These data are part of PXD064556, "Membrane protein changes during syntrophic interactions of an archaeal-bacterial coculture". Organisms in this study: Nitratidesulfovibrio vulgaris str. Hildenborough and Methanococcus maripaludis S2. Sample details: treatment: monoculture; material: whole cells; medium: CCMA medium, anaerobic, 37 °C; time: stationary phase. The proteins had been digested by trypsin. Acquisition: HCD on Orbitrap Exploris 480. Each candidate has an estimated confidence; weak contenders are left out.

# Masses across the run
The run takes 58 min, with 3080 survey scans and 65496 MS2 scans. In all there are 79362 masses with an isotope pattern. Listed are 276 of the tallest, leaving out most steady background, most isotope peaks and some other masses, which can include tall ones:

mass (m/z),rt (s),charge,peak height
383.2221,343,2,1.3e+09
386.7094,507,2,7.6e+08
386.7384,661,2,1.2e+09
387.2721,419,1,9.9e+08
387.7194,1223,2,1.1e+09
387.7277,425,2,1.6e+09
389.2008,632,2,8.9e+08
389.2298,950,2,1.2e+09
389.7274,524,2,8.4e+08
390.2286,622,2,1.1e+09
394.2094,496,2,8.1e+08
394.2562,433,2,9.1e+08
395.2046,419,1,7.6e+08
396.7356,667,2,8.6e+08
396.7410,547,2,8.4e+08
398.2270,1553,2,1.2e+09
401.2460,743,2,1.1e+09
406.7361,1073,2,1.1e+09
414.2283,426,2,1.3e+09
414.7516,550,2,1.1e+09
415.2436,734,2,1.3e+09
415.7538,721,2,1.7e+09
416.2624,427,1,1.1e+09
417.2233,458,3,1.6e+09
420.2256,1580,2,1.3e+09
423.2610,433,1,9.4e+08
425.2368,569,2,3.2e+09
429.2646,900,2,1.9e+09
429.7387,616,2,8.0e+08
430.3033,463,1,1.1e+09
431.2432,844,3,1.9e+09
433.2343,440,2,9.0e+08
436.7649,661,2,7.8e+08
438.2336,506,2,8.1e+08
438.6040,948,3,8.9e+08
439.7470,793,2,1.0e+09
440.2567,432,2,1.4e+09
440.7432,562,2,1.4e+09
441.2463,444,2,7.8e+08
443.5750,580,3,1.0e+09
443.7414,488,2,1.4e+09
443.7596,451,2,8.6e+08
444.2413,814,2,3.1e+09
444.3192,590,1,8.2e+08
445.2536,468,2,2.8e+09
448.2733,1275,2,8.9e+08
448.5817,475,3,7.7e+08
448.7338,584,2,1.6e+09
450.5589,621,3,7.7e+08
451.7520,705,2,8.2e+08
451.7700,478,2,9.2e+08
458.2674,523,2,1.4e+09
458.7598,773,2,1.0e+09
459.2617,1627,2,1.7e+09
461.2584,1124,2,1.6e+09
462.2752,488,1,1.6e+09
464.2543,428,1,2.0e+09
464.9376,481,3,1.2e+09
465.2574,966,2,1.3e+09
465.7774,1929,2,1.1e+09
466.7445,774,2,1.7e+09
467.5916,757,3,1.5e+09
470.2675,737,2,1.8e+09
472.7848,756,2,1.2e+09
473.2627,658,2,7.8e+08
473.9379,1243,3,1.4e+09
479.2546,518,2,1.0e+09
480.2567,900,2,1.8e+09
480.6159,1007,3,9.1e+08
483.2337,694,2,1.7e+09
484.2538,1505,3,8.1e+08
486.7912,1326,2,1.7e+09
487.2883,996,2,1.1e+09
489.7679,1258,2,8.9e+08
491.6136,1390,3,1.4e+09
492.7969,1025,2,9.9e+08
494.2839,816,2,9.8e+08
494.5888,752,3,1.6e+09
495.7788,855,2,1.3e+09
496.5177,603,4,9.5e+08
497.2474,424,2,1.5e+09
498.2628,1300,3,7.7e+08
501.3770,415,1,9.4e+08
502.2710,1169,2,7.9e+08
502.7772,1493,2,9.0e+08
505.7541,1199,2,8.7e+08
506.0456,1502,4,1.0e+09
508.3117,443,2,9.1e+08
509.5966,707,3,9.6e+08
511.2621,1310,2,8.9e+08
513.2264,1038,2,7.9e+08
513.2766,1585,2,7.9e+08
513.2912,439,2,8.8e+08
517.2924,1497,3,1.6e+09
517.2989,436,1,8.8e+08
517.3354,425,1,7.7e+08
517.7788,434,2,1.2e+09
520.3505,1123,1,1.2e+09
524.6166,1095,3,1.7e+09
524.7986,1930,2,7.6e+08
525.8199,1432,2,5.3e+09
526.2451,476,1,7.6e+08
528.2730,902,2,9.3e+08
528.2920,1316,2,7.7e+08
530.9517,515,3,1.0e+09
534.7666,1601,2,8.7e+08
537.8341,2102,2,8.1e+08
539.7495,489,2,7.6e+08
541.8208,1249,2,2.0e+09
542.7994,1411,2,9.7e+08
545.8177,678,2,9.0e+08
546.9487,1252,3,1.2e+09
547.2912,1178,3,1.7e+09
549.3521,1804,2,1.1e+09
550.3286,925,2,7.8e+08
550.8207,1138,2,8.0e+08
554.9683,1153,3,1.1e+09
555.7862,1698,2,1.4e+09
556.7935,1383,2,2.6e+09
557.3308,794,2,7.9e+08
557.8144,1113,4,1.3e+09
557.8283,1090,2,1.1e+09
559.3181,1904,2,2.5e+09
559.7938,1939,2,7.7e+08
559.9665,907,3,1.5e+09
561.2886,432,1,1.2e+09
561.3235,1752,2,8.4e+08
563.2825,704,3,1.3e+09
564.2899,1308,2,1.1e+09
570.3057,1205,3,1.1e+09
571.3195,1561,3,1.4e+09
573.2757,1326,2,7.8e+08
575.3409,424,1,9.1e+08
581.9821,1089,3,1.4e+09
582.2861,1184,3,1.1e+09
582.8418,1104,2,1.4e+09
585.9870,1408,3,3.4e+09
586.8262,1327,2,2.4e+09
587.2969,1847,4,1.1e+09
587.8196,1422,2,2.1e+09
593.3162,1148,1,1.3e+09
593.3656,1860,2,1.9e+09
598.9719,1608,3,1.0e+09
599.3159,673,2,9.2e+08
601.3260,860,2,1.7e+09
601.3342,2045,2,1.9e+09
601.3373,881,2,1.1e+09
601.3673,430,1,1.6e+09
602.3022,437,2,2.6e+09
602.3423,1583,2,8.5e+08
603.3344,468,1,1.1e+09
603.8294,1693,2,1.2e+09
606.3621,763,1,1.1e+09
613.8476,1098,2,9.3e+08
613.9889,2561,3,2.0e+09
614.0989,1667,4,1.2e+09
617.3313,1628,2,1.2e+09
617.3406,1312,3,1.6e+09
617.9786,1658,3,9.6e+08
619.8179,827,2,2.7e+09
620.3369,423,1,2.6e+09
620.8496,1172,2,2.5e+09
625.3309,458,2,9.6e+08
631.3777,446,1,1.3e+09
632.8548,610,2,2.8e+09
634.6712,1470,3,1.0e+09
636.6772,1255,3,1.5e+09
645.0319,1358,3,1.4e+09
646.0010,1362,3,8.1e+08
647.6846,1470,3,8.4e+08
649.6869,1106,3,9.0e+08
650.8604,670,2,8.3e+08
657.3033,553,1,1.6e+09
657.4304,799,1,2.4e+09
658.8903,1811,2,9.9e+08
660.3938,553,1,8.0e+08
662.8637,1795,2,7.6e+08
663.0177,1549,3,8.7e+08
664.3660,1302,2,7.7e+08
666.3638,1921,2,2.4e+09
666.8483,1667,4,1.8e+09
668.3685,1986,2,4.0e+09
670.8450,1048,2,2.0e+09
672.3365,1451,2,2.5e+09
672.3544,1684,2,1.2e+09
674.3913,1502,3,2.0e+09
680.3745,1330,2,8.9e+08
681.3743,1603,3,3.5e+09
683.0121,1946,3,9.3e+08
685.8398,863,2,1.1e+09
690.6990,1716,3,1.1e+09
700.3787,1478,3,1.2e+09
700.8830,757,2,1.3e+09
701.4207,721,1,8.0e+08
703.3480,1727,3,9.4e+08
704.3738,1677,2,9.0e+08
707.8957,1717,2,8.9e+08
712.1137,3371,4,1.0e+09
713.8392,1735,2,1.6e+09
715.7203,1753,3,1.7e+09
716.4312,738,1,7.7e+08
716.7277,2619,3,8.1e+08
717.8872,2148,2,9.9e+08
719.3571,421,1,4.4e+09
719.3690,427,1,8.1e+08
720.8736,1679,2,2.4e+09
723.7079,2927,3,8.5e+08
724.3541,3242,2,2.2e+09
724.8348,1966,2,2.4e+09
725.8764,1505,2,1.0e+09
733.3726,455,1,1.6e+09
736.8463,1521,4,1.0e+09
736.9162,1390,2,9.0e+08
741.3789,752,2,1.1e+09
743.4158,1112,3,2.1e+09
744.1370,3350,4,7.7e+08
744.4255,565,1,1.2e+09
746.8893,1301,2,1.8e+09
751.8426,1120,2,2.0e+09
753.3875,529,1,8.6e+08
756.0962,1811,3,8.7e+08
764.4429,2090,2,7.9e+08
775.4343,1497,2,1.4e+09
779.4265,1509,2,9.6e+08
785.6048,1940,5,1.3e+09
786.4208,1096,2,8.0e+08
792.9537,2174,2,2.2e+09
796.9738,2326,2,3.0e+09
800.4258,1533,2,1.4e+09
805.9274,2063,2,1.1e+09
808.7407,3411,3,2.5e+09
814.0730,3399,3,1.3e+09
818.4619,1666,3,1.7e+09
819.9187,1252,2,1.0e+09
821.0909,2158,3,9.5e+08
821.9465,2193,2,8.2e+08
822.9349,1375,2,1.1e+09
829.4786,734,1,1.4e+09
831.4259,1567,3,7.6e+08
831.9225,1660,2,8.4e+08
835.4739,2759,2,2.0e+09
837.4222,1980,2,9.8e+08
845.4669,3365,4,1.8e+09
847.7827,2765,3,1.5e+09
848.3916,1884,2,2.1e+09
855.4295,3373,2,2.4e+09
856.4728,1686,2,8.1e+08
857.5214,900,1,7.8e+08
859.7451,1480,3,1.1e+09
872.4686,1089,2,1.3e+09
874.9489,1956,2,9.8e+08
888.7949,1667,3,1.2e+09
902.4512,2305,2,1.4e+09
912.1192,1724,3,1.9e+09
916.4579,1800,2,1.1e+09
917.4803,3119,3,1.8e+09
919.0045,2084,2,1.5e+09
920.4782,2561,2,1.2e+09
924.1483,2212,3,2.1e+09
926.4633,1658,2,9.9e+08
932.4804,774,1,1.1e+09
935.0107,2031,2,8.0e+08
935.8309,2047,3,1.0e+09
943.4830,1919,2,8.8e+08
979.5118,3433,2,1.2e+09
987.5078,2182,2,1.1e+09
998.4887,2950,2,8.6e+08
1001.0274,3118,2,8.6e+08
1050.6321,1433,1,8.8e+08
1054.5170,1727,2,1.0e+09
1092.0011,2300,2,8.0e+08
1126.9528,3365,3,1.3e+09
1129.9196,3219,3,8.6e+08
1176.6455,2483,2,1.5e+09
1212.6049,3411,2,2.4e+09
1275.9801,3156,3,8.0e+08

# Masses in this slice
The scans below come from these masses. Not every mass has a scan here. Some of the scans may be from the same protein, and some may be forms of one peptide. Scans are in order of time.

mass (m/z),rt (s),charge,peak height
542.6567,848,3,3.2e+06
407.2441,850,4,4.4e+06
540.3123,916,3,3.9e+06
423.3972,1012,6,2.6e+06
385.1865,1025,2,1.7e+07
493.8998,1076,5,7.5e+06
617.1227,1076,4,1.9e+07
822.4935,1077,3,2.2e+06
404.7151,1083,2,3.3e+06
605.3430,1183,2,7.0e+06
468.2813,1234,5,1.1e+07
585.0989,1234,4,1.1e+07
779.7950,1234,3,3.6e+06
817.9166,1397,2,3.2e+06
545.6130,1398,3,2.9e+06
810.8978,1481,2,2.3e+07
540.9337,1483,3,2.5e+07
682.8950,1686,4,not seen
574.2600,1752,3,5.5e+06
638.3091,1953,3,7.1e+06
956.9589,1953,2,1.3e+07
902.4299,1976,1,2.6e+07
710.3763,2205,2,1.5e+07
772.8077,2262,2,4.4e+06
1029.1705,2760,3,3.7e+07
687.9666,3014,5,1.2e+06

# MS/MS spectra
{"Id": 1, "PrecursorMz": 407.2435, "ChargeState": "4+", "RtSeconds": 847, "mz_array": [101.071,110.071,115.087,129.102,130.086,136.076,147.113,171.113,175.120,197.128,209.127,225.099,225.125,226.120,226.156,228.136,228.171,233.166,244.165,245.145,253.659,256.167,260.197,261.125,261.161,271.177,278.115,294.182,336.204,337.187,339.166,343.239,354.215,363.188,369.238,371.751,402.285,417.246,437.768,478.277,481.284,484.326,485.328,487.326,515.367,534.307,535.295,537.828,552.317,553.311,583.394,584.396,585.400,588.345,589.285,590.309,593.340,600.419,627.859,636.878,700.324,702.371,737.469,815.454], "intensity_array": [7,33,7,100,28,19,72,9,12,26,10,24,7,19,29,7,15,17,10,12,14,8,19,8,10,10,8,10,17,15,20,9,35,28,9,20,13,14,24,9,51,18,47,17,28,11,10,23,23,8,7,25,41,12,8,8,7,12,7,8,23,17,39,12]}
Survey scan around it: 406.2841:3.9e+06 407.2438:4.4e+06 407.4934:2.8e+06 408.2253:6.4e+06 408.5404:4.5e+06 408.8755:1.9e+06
Rank 1: KPQPTISHHLNILK, probability 99%
Peak assignments: imm. Q = 101.071; imm. H = 110.071; y1-H2O = 129.102; y1-NH3 = 130.086; y1 = 147.113; b2-NH3 = 209.127; internal SH = 225.099; internal PQ = 226.120; b2 = 226.156; internal LN = 228.136; y4++ = 244.165; y2 = 260.197; b3-H2O = 336.204; b3-NH3 = 337.187; b3 = 354.215; y6++ = 369.238; y7++ = 437.768; internal HLNI = 478.277; y8++ = 481.284; y4 = 487.326; b5-H2O = 534.307; y9++ = 537.828; b5 = 552.317; y10++ = 588.345; y11++ = 636.878; y6 = 737.469

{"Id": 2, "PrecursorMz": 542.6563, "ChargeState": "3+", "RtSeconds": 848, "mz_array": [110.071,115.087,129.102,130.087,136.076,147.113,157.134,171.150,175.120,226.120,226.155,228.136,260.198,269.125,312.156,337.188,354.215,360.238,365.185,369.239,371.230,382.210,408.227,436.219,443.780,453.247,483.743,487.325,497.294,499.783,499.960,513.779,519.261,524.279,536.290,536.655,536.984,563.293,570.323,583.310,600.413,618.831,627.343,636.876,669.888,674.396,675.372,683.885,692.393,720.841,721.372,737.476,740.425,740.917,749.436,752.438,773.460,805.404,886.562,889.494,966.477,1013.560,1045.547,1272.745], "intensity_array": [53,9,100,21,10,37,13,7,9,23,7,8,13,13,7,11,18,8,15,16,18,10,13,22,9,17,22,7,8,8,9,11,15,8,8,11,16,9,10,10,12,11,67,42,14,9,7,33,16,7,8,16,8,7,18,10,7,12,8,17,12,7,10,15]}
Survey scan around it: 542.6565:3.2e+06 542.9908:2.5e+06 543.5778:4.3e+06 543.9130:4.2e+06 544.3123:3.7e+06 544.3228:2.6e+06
The same neutral mass as scan 1, at another charge and at about the same time. The peaks in common include scan 1's b2, b3, y1, y2, y4, y6, y6++ and y11++.
Rank 1: KPQPTISHHLNILK, probability 99%
Peak assignments: imm. H = 110.071; y1-H2O = 129.102; y1-NH3 = 130.087; y1 = 147.113; internal PQ = 226.120; b2 = 226.155; internal LN = 228.136; y2 = 260.198; b3-NH3 = 337.188; b3 = 354.215; y6++ = 369.239; y4 = 487.325; y13+++ = 499.960; b9++ = 513.779; prec-H2O+++ = 536.655; prec-NH3+++ = 536.984; b10++ = 570.323; y5 = 600.413; b11-NH3++ = 618.831; b11++ = 627.343; y11++ = 636.876; b12-NH3++ = 675.372; b12++ = 683.885; y12-NH3++ = 692.393; y6 = 737.476; b13++ = 740.425; y13-NH3++ = 740.917; y13++ = 749.436; b7 = 752.438; b8 = 889.494; y11 = 1272.745

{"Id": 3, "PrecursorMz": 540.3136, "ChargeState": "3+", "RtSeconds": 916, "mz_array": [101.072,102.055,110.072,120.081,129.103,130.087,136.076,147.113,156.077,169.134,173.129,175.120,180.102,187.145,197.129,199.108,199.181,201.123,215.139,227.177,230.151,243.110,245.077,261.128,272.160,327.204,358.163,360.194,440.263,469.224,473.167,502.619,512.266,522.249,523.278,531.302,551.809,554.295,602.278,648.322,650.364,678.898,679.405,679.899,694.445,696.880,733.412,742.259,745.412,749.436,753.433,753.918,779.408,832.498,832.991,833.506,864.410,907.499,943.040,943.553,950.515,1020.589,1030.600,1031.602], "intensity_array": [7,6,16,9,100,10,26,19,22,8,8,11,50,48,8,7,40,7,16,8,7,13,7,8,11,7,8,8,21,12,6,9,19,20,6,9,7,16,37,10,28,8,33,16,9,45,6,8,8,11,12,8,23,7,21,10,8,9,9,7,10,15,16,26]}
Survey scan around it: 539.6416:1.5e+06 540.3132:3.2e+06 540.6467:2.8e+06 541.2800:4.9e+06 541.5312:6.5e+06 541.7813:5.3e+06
Rank 1: IIDELKKPQPTISH, probability 99%
Peak assignments: imm. Q = 101.072; imm. E = 102.055; imm. H = 110.072; y1 = 156.077; a2 = 199.181; b2 = 227.177; y2 = 243.110; internal IDE = 358.163; y13+++ = 502.619; y5 = 554.295; y12++ = 696.880; y7 = 779.408; y8 = 907.499

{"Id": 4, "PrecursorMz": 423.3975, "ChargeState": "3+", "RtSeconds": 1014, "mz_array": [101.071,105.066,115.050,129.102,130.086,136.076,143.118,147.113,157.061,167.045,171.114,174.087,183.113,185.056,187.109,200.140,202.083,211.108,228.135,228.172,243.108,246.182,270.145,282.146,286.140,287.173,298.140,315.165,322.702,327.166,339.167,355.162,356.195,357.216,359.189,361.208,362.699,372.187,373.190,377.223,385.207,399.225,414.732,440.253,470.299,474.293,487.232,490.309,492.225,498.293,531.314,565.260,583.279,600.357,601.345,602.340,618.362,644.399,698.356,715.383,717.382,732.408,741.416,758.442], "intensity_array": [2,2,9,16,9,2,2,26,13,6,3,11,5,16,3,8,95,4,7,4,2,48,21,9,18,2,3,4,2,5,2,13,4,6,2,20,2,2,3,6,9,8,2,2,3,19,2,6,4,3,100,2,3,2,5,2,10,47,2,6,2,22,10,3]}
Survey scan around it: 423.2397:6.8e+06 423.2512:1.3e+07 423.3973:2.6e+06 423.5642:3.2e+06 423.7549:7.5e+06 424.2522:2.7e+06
Rank 1: no peptide assigned
Seems to contain ions of: SNIGIDVK, charge 2, m/z 423.24; its peaks: y1 = 147.113; b2 = 202.083; y2 = 246.182; b3 = 315.165; y3 = 361.208; b4 = 372.187; y4 = 474.293; y5 = 531.314; y6 = 644.399; y7 = 758.442

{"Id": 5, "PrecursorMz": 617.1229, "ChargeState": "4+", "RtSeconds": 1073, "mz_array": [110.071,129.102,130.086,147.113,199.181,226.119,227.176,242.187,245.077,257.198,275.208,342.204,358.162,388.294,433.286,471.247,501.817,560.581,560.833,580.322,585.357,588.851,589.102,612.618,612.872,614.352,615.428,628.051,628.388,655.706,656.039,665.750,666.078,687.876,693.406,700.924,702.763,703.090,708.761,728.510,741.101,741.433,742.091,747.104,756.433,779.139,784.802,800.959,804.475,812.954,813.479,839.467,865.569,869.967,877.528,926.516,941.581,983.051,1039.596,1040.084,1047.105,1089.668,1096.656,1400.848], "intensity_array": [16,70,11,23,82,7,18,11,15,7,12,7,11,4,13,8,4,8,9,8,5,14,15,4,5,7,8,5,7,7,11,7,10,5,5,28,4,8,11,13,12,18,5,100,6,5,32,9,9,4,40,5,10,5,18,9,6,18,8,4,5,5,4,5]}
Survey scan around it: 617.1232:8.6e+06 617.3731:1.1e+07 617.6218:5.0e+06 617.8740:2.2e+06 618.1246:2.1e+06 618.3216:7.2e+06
Relative to scan 3, this peptide measures about 846.54 Da heavier. Recurring here: that scan's b2. Moved by the same mass, divided by the ion's charge: scan 3's y2 to 1089.668 (y9 here), y5 to 1400.848 (y12 here), y13+++ to 784.802 (y20+++ here).
Rank 1: IIDELKKPQPTISHHLNILKK, probability 99%
Peak assignments: imm. H = 110.071; y1-H2O = 129.102; y1-NH3 = 130.086; y1 = 147.113; a2 = 199.181; internal PQ = 226.119; b2 = 227.176; internal LK = 242.187; internal DE = 245.077; y2-H2O = 257.198; y2 = 275.208; b3 = 342.204; internal IDE = 358.162; y3 = 388.294; y7++ = 433.286; b4 = 471.247; y8++ = 501.817; y19++++ = 560.581; y19++++ iso1 = 560.833; y15+++ = 585.357; y20++++ = 588.851; y20++++ iso1 = 589.102; prec-H2O++++ = 612.618; prec-NH3++++ = 612.872; y5 = 615.428; y16+++ = 628.051; y16+++ iso1 = 628.388; b17+++ = 655.706; b17+++ iso1 = 656.039; y17+++ = 665.750; b18+++ = 693.406; y12++ = 700.924; y18+++ = 708.761; y6 = 728.510; y19+++ = 747.104; y13-NH3++ = 756.433; y20+++ = 784.802; b14++ = 800.959; y14-H2O++ = 804.475; y14++ = 813.479; y7 = 865.569; y15++ = 877.528; y16++ = 941.581; b17++ = 983.051; b18++ = 1039.596; y9 = 1089.668; y12 = 1400.848

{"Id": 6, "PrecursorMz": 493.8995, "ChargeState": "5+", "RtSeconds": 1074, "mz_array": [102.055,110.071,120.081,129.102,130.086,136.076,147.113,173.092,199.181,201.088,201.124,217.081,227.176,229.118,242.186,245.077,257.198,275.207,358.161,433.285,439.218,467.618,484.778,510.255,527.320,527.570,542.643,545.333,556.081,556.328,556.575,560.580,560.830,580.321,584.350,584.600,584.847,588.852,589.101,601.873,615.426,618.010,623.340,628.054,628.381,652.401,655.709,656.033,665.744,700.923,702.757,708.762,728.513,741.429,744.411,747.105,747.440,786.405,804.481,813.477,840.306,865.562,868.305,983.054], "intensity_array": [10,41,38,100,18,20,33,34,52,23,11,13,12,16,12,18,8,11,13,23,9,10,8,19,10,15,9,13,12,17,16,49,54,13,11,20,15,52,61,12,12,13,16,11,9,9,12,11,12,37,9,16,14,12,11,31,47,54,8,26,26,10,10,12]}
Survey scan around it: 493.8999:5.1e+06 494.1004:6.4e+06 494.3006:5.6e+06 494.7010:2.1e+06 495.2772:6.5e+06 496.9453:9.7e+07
The same neutral mass as scan 5, in a different charge state and at about the same time. Recurring here: that scan's y7, y7++, y12++, y14++, y16+++, y17+++, y18+++ and y19+++.
Rank 1: IIDELKKPQPTISHHLNILKK, probability 99%
Peak assignments: imm. E = 102.055; imm. H = 110.071; y1-H2O = 129.102; y1-NH3 = 130.086; y1 = 147.113; a2 = 199.181; b2 = 227.176; y2-H2O = 257.198; y2 = 275.207; internal IDE = 358.161; y7++ = 433.285; y12+++ = 467.618; y9++ = 545.333; y10++ = 601.873; y5 = 615.426; y16+++ = 628.054; y11++ = 652.401; b17+++ = 655.709; y17+++ = 665.744; y12++ = 700.923; y18+++ = 708.762; y6 = 728.513; y19+++ = 747.105; y19+++ iso1 = 747.440; y14-H2O++ = 804.481; y14++ = 813.477; y7 = 865.562; b17++ = 983.054

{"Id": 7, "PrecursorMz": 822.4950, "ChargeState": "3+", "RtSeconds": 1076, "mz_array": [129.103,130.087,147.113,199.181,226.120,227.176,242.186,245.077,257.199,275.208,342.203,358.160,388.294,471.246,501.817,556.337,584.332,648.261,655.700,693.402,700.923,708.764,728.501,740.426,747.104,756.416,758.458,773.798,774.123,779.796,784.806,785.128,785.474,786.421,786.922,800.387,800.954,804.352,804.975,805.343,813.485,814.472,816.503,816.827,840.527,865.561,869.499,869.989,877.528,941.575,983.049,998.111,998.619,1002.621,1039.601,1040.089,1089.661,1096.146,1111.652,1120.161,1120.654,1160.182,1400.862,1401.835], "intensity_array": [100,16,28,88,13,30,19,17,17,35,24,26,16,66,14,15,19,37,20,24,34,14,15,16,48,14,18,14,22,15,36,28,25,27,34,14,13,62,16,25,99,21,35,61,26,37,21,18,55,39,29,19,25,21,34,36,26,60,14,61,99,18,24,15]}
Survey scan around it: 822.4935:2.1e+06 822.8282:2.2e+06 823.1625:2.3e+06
The same neutral mass as scan 5, in a different charge state and at about the same time. Recurring here: scan 5's y9, y12, y12++, y14++, y15++, y16++, y18+++ and y19+++.
Rank 1: IIDELKKPQPTISHHLNILKK, probability 99%
Peak assignments: y1-H2O = 129.103; y1-NH3 = 130.087; y1 = 147.113; a2 = 199.181; internal PQ = 226.120; b2 = 227.176; internal LK = 242.186; internal DE = 245.077; y2-H2O = 257.199; y2 = 275.208; b3 = 342.203; internal IDE = 358.160; y3 = 388.294; b4 = 471.246; y8++ = 501.817; a5 = 556.337; b5 = 584.332; y12++ = 700.923; y18+++ = 708.764; y6 = 728.501; y19+++ = 747.104; b14++ = 800.954; y14-NH3++ = 804.975; y14++ = 813.485; prec-H2O+++ = 816.503; prec-NH3+++ = 816.827; b7 = 840.527; y7 = 865.561; b15++ = 869.499; y15++ = 877.528; y16++ = 941.575; b17++ = 983.049; y17++ = 998.111; y17++ iso1 = 998.619; y8 = 1002.621; b18++ = 1039.601; y9 = 1089.661; b19++ = 1096.146; y19-NH3++ = 1111.652; y19++ = 1120.161; y19++ iso1 = 1120.654; b20++ = 1160.182; y12 = 1400.862

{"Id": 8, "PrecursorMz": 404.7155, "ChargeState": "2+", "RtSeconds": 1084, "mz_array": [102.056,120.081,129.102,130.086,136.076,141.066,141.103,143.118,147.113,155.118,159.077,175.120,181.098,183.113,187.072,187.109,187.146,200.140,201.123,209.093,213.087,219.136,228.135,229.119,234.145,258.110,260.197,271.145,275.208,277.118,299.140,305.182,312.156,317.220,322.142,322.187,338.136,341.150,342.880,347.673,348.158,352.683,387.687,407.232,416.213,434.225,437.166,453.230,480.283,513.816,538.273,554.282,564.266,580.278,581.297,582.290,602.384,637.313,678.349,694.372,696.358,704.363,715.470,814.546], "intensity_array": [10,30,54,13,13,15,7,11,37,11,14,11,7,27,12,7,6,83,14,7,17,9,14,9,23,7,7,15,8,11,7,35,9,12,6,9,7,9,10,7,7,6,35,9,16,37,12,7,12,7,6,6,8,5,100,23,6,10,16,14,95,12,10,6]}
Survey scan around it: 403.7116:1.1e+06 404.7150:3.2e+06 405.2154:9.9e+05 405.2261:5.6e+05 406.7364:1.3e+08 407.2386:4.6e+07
Rank 1: NLFEASK, probability 98%
Peak assignments: imm. E = 102.056; imm. F = 120.081; y1-H2O = 129.102; y1-NH3 = 130.086; y1 = 147.113; a2 = 200.140; b2 = 228.135; y2 = 234.145; y3 = 305.182; internal FEA = 348.158; y4-H2O = 416.213; y4 = 434.225; y5-NH3 = 564.266; y5 = 581.297; y6 = 694.372

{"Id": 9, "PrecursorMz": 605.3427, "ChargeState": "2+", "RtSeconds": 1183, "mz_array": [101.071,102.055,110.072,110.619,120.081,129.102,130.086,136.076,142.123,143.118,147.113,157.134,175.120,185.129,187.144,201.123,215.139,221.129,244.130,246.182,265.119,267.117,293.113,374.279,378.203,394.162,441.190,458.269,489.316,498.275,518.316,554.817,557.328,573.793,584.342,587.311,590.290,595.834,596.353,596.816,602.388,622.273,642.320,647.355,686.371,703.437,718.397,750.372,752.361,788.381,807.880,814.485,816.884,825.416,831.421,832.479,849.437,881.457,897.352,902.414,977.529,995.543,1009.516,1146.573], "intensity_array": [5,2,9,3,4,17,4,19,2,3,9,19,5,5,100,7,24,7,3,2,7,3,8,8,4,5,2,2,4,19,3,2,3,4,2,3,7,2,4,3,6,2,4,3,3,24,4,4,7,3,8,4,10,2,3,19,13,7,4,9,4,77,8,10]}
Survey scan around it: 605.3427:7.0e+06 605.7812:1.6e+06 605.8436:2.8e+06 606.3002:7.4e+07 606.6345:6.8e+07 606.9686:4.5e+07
Rank 1: TIYETIDKVK, probability 99%
Peak assignments: imm. E = 102.055; y1-H2O = 129.102; y1-NH3 = 130.086; imm. Y = 136.076; y1 = 147.113; a2 = 187.144; b2 = 215.139; internal DK = 244.130; y2 = 246.182; internal YE-CO = 265.119; internal YE = 293.113; y3 = 374.279; b3 = 378.203; internal YET = 394.162; y8++ = 498.275; y9++ = 554.817; y5 = 602.388; y6 = 703.437; y7 = 832.479; y8-H2O = 977.529; y8 = 995.543
Probably co-isolated: AIEGYHHQYAEVIMR, charge 3, m/z 606.30; its peaks: y1 = 175.120; b2 = 185.129; y4 = 518.316; y5 = 647.355; y6 = 718.397; y7 = 881.457; y8 = 1009.516; y9 = 1146.573

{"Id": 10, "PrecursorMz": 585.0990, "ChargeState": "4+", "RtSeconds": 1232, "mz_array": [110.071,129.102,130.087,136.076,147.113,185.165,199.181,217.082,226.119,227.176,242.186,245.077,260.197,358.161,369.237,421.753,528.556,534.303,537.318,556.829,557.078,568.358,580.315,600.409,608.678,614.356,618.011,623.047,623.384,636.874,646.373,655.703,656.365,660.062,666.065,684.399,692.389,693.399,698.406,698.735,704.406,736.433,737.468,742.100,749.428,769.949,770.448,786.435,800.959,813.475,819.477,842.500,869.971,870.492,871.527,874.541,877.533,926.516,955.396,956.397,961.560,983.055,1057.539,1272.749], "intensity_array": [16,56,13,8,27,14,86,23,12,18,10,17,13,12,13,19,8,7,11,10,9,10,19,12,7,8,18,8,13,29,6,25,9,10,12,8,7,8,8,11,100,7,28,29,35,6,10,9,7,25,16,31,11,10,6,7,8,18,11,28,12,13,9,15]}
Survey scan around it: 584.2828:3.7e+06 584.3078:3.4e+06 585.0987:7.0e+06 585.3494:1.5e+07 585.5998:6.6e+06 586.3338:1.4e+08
Compared with scan 6, the neutral mass is about 128.09 Da lighter. Recurring here: scan 6's b2, b17++, b17+++ and y1. Shifted by that mass, divided by the ion's charge: scan 6's y6 to 600.409 (y5 here), y7 to 737.468 (y6 here), y7++ to 369.237 (y6++ here), y12++ to 636.874 (y11++ here), y14++ to 749.428 (y13++ here).
Rank 1: IIDELKKPQPTISHHLNILK, probability 99%
Peak assignments: imm. H = 110.071; y1-H2O = 129.102; y1-NH3 = 130.087; y1 = 147.113; a2 = 199.181; internal DE-CO = 217.082; internal PQ = 226.119; b2 = 227.176; y2-H2O = 242.186; internal DE = 245.077; y2 = 260.197; internal IDE = 358.161; y6++ = 369.237; y18++++ = 528.556; b14+++ = 534.303; y19++++ = 556.829; y19++++ iso1 = 557.078; y5 = 600.409; y16+++ = 623.047; y16+++ iso1 = 623.384; y11++ = 636.874; b17+++ = 655.703; y17+++ = 666.065; y12-NH3++ = 692.389; b18+++ = 693.399; y18+++ = 704.406; y6 = 737.468; y19+++ = 742.100; y13++ = 749.428; b14++ = 800.959; y14++ = 813.475; y15++ = 877.533; y8 = 961.560; b17++ = 983.055; y11 = 1272.749

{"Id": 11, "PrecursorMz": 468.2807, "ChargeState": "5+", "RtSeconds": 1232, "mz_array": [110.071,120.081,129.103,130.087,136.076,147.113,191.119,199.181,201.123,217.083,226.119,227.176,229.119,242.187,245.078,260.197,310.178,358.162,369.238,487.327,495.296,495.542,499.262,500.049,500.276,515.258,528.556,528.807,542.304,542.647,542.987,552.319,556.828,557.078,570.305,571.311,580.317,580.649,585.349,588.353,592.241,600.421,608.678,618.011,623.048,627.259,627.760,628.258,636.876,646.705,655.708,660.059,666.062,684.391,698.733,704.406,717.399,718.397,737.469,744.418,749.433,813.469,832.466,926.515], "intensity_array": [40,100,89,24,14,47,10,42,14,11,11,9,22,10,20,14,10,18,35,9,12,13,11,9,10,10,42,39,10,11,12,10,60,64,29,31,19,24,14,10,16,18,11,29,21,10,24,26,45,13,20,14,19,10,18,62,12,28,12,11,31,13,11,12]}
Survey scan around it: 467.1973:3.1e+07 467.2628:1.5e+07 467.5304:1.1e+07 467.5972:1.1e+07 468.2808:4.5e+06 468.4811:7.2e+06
Same neutral mass as scan 10, at another charge and at about the same time. The peaks in common include scan 10's y2, y6, y6++, y11++, y13++, y16+++, y17+++ and y18+++.
Rank 1: IIDELKKPQPTISHHLNILK, probability 99%
Peak assignments: imm. H = 110.071; y1-H2O = 129.103; y1-NH3 = 130.087; y1 = 147.113; a2 = 199.181; b2 = 227.176; y2-H2O = 242.187; y2 = 260.197; internal IDE = 358.162; y6++ = 369.238; y4 = 487.327; y15+++ = 585.349; y10++ = 588.353; y16+++ = 623.048; y11++ = 636.876; b17+++ = 655.708; y17+++ = 666.062; y18+++ = 704.406; y6 = 737.469; y13++ = 749.433

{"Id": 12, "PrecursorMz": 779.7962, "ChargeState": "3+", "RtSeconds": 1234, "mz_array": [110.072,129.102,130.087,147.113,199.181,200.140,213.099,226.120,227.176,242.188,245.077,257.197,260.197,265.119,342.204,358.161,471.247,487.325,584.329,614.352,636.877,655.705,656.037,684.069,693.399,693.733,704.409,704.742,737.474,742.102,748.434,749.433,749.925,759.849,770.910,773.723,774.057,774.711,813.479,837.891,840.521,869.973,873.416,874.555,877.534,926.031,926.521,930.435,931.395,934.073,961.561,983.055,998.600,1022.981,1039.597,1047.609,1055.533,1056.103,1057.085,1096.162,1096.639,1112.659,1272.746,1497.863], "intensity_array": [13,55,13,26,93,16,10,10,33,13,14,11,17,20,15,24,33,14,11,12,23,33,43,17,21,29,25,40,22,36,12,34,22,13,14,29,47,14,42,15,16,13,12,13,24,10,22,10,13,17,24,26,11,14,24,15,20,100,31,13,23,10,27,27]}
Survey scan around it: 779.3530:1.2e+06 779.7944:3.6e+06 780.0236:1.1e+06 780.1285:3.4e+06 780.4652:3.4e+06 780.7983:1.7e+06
Same neutral mass as scan 10, in a different charge state and at about the same time. The peaks in common include that scan's y8, y11, y11++, y13++, y14++, y15++, y18+++ and y19+++.
Rank 1: IIDELKKPQPTISHHLNILK, probability 99%
Peak assignments: imm. H = 110.072; y1-H2O = 129.102; y1-NH3 = 130.087; y1 = 147.113; a2 = 199.181; internal PQ = 226.120; b2 = 227.176; y2-H2O = 242.188; internal DE = 245.077; internal KK = 257.197; y2 = 260.197; b3 = 342.204; internal IDE = 358.161; b4 = 471.247; y4 = 487.325; b5 = 584.329; y11++ = 636.877; y18+++ = 704.409; y18+++ iso1 = 704.742; y6 = 737.474; y19+++ = 742.102; y13++ = 749.433; y14++ = 813.479; b7 = 840.521; y15++ = 877.534; b16++ = 926.031; y16++ = 934.073; y8 = 961.561; b17++ = 983.055; y17++ = 998.600; b18++ = 1039.597; y18++ = 1056.103; y19++ = 1112.659; y11 = 1272.746; y13 = 1497.863

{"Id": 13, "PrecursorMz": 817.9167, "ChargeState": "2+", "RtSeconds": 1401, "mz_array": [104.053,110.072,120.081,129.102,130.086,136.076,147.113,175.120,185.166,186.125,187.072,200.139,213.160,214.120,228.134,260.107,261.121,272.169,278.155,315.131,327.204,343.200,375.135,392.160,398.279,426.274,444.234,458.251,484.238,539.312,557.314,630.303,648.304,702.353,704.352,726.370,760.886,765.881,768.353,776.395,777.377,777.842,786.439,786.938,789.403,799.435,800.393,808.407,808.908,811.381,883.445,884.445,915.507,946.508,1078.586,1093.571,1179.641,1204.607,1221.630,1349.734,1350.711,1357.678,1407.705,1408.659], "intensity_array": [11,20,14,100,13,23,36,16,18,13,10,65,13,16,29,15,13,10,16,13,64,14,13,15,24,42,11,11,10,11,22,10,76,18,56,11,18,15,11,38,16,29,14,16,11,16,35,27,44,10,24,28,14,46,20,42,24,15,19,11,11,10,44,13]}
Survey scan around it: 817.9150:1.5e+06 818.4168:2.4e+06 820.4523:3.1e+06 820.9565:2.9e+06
Rank 1: NIGEQFGIKPGSEMK, probability 99%
Peak assignments: imm. M = 104.053; imm. F = 120.081; y1-H2O = 129.102; y1-NH3 = 130.086; y1 = 147.113; internal GE = 187.072; a2 = 200.139; b2 = 228.134; y2 = 278.155; internal GEQ = 315.131; y6-H2O = 630.303; y6 = 648.304; y13++ = 704.352; y14++ = 760.886; y7 = 776.395; prec-H2O++ = 808.908; y9 = 946.508; y10 = 1093.571; y11-NH3 = 1204.607; y11 = 1221.630; b13 = 1357.678; y13 = 1407.705

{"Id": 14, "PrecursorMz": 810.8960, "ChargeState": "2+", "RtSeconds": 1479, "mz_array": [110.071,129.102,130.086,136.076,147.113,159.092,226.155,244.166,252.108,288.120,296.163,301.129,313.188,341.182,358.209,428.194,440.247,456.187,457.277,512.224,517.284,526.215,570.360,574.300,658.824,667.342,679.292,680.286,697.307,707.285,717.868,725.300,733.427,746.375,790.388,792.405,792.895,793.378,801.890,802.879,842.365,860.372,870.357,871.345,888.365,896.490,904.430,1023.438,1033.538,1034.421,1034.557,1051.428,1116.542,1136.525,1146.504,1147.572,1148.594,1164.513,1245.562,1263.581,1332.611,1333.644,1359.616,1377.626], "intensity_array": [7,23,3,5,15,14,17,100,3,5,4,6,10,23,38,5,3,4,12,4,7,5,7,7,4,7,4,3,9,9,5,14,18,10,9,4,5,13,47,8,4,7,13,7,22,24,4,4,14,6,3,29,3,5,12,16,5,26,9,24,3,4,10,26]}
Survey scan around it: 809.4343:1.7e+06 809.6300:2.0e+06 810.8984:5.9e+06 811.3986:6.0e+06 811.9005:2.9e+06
Rank 1: EGTWNHYYIVNPK, probability 99%
Peak assignments: imm. H = 110.071; y1-H2O = 129.102; y1-NH3 = 130.086; imm. Y = 136.076; y1 = 147.113; imm. W = 159.092; y2-H2O = 226.155; y2 = 244.166; internal NH = 252.108; b3 = 288.120; internal WN = 301.129; y3-NH3 = 341.182; y3 = 358.209; y4-NH3 = 440.247; b4-H2O = 456.187; y4 = 457.277; b8++ = 526.215; y5 = 570.360; y9++ = 574.300; y10-NH3++ = 658.824; y10++ = 667.342; a6 = 697.307; b6-H2O = 707.285; y11++ = 717.868; b6 = 725.300; y6 = 733.427; y12++ = 746.375; prec-H2O++ = 801.890; a7 = 860.372; b7-H2O = 870.357; b7-NH3 = 871.345; b7 = 888.365; y7 = 896.490; a8 = 1023.438; b8 = 1051.428; a9 = 1136.525; b9-H2O = 1146.504; b9 = 1164.513; b10-H2O = 1245.562; b10 = 1263.581; b11-H2O = 1359.616; b11 = 1377.626

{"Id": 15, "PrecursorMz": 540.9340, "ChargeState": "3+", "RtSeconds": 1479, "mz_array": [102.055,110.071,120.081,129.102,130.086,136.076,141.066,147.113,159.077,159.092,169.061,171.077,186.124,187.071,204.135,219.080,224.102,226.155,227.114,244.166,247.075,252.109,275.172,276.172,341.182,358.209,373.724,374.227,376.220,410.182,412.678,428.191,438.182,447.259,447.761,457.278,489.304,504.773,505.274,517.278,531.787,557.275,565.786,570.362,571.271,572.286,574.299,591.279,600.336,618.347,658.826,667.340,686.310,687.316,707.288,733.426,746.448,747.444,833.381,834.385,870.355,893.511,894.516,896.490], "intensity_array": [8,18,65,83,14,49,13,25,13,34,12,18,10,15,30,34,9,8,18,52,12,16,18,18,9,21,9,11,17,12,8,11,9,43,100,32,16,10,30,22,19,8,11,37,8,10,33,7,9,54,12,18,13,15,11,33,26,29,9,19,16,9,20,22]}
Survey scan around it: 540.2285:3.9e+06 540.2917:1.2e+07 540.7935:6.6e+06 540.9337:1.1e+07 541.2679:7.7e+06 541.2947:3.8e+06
The same neutral mass as scan 14, at another charge and at about the same time. The peaks in common include that scan's y2, y3, y4, y5, y6, y7, y9++ and y10++.
Rank 1: EGTWNHYYIVNPK, probability 99%
Peak assignments: a1 = 102.055; imm. H = 110.071; y1-H2O = 129.102; y1-NH3 = 130.086; imm. Y = 136.076; y1 = 147.113; a2 = 159.077; imm. W = 159.092; b2-H2O = 169.061; b2 = 187.071; y2-H2O = 226.155; y2 = 244.166; y3-NH3 = 341.182; y3 = 358.209; y4 = 457.278; y8++ = 517.278; y9-NH3++ = 565.786; y5 = 570.362; y9++ = 574.299; y10-NH3++ = 658.826; y10++ = 667.340; b6-H2O = 707.288; y6 = 733.426; b7-H2O = 870.355; y7 = 896.490

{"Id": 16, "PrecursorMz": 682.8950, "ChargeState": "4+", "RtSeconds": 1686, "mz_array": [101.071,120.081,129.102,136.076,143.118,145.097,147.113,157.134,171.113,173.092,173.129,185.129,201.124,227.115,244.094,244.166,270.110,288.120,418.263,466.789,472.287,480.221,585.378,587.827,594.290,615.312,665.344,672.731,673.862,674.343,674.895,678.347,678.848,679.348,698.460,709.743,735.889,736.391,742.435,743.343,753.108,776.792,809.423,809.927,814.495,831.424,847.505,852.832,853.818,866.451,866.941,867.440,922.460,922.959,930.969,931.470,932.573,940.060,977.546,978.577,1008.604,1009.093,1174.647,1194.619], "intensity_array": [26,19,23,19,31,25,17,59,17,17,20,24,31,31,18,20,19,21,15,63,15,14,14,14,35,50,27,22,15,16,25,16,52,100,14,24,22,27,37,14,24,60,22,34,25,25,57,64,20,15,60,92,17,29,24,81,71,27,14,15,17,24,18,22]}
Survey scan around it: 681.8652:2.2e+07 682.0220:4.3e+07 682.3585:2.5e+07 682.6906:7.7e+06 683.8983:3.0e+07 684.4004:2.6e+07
Rank 1: ATDLAIQHGKPISLIDRPINVTLSR, probability 90%
Peak assignments: imm. Q = 101.071; a2 = 145.097; b2 = 173.092; b3-H2O = 270.110; b3 = 288.120; y18+++ = 672.731; y13++ = 742.435; y20+++ = 753.108; y21+++ = 776.792; y22+++ = 814.495; y15++ = 847.505; y23+++ = 852.832; y17++ = 940.060

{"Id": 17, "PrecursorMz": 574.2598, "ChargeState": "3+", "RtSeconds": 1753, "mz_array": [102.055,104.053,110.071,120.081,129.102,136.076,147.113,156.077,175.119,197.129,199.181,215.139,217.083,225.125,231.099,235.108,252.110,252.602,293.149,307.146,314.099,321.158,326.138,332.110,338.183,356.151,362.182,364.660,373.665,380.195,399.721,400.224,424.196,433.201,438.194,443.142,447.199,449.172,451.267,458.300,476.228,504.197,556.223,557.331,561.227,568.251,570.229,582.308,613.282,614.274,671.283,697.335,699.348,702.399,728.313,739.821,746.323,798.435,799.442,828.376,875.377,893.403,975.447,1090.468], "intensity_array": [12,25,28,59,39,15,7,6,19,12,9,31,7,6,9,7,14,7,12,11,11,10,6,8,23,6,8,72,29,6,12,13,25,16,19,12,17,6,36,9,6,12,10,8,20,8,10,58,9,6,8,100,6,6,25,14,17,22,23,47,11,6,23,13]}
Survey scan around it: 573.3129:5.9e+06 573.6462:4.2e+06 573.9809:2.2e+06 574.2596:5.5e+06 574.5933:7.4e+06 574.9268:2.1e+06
Rank 1: unassigned

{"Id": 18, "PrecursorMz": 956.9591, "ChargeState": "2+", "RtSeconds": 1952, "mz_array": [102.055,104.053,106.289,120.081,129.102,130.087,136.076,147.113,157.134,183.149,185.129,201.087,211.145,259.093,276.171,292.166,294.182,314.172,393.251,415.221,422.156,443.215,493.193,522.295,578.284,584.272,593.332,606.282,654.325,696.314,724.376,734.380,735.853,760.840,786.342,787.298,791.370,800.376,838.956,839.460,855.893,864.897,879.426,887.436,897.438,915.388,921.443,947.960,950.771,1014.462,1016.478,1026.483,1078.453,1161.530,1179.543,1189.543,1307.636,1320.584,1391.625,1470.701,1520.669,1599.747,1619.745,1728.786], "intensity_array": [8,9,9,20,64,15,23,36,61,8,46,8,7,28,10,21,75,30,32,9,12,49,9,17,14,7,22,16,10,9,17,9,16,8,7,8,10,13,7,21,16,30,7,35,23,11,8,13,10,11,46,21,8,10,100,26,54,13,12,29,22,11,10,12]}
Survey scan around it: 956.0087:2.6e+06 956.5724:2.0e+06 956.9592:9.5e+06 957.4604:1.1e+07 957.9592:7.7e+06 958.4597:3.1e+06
Rank 1: AIEEYKYEYMAEVFK, probability 99%
Peak assignments: imm. E = 102.055; imm. M = 104.053; imm. F = 120.081; y1-H2O = 129.102; y1-NH3 = 130.087; imm. Y = 136.076; y1 = 147.113; a2 = 157.134; b2 = 185.129; internal AE = 201.087; internal EE = 259.093; y2-H2O = 276.171; internal YK = 292.166; y2 = 294.182; b3 = 314.172; y3 = 393.251; a4 = 415.221; internal EEY = 422.156; b4 = 443.215; y4 = 522.295; a5 = 578.284; internal EYKY = 584.272; y5 = 593.332; b5 = 606.282; y10++ = 654.325; b11++ = 696.314; y6 = 724.376; b6 = 734.380; y11++ = 735.853; b12++ = 760.840; y12-H2O++ = 791.370; y12++ = 800.376; y13-H2O++ = 855.893; y13++ = 864.897; b7-H2O = 879.426; y7 = 887.436; b7 = 897.438; y14++ = 921.443; prec-H2O++ = 947.960; y8 = 1016.478; b8 = 1026.483; y9-H2O = 1161.530; y9 = 1179.543; b9 = 1189.543; y10 = 1307.636; b10 = 1320.584; b11 = 1391.625; y11 = 1470.701; b12 = 1520.669; y12 = 1599.747; b13 = 1619.745; y13 = 1728.786

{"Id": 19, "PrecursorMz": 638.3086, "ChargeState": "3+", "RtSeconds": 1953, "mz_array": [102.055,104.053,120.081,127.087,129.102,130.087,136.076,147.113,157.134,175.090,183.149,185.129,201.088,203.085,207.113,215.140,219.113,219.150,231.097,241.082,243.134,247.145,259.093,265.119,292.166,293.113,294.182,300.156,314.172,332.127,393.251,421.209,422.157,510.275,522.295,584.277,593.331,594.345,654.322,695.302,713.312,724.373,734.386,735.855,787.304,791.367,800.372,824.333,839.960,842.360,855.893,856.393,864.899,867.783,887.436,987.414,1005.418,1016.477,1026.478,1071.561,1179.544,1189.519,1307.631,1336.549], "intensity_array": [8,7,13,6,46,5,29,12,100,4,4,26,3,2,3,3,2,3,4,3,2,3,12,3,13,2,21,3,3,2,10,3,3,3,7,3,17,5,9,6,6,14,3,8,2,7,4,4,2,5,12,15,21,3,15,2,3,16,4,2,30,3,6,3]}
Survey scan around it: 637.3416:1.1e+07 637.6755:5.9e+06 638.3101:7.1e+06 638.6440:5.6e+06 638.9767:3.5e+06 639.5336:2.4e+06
Same neutral mass as scan 18, in a different charge state and at about the same time. The peaks in common include that scan's y7, y8, y9, y10, y10++, y11++, y12++ and y13++.
Rank 1: AIEEYKYEYMAEVFK, probability 99%
Peak assignments: imm. E = 102.055; imm. M = 104.053; imm. F = 120.081; y1-H2O = 129.102; y1-NH3 = 130.087; imm. Y = 136.076; y1 = 147.113; a2 = 157.134; internal MA-CO = 175.090; b2 = 185.129; internal AE = 201.088; internal MA = 203.085; internal IE-CO = 215.140; internal VF-CO = 219.150; internal EE-CO = 231.097; internal EE-H2O = 241.082; internal IE = 243.134; internal VF = 247.145; internal EE = 259.093; internal EY-CO = 265.119; internal YK = 292.166; internal EY = 293.113; y2 = 294.182; internal AEV = 300.156; b3 = 314.172; internal MAE = 332.127; y3 = 393.251; internal EYK = 421.209; internal EEY = 422.157; y4 = 522.295; internal EYKY = 584.277; y5 = 593.331; y10++ = 654.322; y6 = 724.373; y11++ = 735.855; y12-H2O++ = 791.367; y12++ = 800.372; y13-H2O++ = 855.893; y13-NH3++ = 856.393; y13++ = 864.899; y7 = 887.436; y8 = 1016.477; b8 = 1026.478; y9 = 1179.544; y10 = 1307.631

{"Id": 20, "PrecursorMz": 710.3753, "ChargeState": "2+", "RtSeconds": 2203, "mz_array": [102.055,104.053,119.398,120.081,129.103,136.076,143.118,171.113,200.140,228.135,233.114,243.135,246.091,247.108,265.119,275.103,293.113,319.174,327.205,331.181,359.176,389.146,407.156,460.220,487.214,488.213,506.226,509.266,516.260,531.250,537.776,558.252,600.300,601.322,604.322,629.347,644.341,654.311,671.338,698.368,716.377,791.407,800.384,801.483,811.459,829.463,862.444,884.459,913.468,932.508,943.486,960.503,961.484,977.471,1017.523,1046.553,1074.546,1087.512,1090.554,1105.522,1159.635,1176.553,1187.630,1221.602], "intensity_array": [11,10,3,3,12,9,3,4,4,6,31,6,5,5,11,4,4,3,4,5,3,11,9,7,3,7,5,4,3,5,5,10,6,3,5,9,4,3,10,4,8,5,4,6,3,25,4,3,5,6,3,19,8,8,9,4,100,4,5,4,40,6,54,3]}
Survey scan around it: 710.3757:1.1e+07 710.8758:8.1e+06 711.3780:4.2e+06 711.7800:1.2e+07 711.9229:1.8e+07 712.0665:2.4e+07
Rank 1: VREMISIMGGIVD, probability 99%
Peak assignments: imm. E = 102.055; imm. M = 104.053; internal GI-CO = 143.118; internal GI = 171.113; internal GGI = 228.135; y2 = 233.114; internal MGG = 246.091; internal GGIV = 327.205; internal IMGG = 359.176; b9++ = 509.266; b4 = 516.260; b10++ = 537.776; b5 = 629.347; b6-H2O = 698.368; b6 = 716.377; b7-H2O = 811.459; b7 = 829.463; a8 = 932.508; b8 = 960.503; b9 = 1017.523; a10 = 1046.553; b10 = 1074.546; a11 = 1159.635; b11 = 1187.630
Probably co-isolated: TPMLDAFLPDGSR, charge 2, m/z 710.35; its peaks: y3 = 319.174; y5 = 531.250; y6 = 644.341; y7 = 791.407; y8 = 862.444; y9 = 977.471; y10 = 1090.554; y11 = 1221.602

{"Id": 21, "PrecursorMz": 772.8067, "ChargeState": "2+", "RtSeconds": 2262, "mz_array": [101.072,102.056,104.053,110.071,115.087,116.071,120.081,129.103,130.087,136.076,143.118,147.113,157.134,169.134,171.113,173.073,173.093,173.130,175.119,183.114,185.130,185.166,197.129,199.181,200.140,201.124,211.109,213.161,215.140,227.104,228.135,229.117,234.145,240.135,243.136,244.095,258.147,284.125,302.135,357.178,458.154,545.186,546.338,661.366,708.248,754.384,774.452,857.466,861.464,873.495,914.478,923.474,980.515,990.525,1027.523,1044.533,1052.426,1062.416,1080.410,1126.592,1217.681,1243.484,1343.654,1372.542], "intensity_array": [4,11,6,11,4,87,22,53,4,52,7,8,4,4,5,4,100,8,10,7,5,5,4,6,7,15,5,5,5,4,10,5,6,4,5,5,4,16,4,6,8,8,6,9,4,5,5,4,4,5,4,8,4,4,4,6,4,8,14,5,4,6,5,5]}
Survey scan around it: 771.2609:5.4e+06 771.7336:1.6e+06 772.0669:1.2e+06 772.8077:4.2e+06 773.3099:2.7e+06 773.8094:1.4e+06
Rank 1: no peptide assigned

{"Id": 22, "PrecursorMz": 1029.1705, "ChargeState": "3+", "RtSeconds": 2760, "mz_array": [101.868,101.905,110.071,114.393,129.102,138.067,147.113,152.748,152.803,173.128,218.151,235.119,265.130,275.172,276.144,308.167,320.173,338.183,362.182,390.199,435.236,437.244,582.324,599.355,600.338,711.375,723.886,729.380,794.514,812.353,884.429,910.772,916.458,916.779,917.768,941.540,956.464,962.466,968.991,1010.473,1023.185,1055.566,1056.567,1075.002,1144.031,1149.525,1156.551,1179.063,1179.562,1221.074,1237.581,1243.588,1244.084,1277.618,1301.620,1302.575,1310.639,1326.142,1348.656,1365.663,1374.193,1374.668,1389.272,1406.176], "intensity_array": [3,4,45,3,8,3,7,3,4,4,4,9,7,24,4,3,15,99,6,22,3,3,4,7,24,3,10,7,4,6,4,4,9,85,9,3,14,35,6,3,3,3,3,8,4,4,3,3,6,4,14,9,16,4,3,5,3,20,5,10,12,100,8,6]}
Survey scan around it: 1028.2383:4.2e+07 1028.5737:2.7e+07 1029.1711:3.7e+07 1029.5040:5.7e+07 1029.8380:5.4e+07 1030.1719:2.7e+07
Rank 1: no reliable match
Seems to contain ions of: TVHPPLEEMDFVEDYARDLVEPLNGAK, charge 3, m/z 1028.84; its peaks: y1 = 147.113; y2 = 218.151; y3 = 275.172; b3 = 338.183; b4 = 435.236; y6 = 599.355; y10 = 1055.566; b10 = 1149.525

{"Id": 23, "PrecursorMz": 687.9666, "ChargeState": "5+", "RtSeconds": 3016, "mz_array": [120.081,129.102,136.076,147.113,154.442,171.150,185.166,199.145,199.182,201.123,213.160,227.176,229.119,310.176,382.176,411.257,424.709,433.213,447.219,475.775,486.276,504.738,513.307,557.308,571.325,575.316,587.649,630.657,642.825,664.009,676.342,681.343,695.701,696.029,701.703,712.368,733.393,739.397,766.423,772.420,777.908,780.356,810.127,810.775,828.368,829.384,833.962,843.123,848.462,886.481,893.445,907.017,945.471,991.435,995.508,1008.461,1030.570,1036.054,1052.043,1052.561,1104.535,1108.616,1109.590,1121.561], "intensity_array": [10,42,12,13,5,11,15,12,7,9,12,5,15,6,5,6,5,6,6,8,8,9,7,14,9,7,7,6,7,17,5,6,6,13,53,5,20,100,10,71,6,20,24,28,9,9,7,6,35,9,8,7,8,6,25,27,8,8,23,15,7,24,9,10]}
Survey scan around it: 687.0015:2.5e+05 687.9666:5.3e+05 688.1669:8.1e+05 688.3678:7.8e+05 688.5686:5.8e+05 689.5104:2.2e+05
Rank 1: unassigned

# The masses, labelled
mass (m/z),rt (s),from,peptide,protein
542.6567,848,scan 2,KPQPTISHHLNILK,ArsR family transcriptional regulator (Q6LXB0)
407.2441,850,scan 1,KPQPTISHHLNILK,ArsR family transcriptional regulator (Q6LXB0)
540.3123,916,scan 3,IIDELKKPQPTISH,ArsR family transcriptional regulator (Q6LXB0)
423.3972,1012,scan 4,unassigned,-
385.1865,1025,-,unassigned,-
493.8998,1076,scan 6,IIDELKKPQPTISHHLNILKK,ArsR family transcriptional regulator (Q6LXB0)
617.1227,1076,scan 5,IIDELKKPQPTISHHLNILKK,ArsR family transcriptional regulator (Q6LXB0)
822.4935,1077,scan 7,IIDELKKPQPTISHHLNILKK,ArsR family transcriptional regulator (Q6LXB0)
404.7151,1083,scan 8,NLFEASK,TraB family (Q6M0J3)
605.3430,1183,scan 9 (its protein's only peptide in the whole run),TIYETIDKVK,priS (rests on one peptide)
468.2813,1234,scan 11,IIDELKKPQPTISHHLNILK,ArsR family transcriptional regulator (Q6LXB0)
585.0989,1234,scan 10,IIDELKKPQPTISHHLNILK,ArsR family transcriptional regulator (Q6LXB0)
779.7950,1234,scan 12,IIDELKKPQPTISHHLNILK,ArsR family transcriptional regulator (Q6LXB0)
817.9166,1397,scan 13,NIGEQFGIKPGSEMK,TraB family (Q6M0J3)
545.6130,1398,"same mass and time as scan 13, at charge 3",NIGEQFGIKPGSEMK,TraB family (Q6M0J3)
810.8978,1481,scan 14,EGTWNHYYIVNPK,ArsR family transcriptional regulator (Q6LXB0)
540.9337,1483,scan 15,EGTWNHYYIVNPK,ArsR family transcriptional regulator (Q6LXB0)
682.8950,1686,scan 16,ATDLAIQHGKPISLIDRPINVTLSR,TraB family (Q6M0J3)
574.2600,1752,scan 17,unassigned,-
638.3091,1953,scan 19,AIEEYKYEYMAEVFK,ArsR family transcriptional regulator (Q6LXB0)
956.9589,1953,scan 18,AIEEYKYEYMAEVFK,ArsR family transcriptional regulator (Q6LXB0)
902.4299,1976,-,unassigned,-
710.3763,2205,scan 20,VREMISIMGGIVD,ArsR family transcriptional regulator (Q6LXB0)
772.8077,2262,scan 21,unassigned,-
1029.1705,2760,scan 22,unassigned,-
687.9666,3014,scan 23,unassigned,-

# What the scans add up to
- Scans 1, 2, 3, 5, 6, 7, 10, 11, 12, 14, 15, 18, 19 and 20: 7 peptides of ArsR family transcriptional regulator (MMP1442, Q6LXB0). These scans cover residues 2-16, 41-61 and 70-95 of its 95 residues.
- Scans 8, 13 and 16: 3 peptides of TraB family (MMP0277, Q6M0J3). These scans cover residues 88-102, 104-128 and 194-200 of its 380 residues.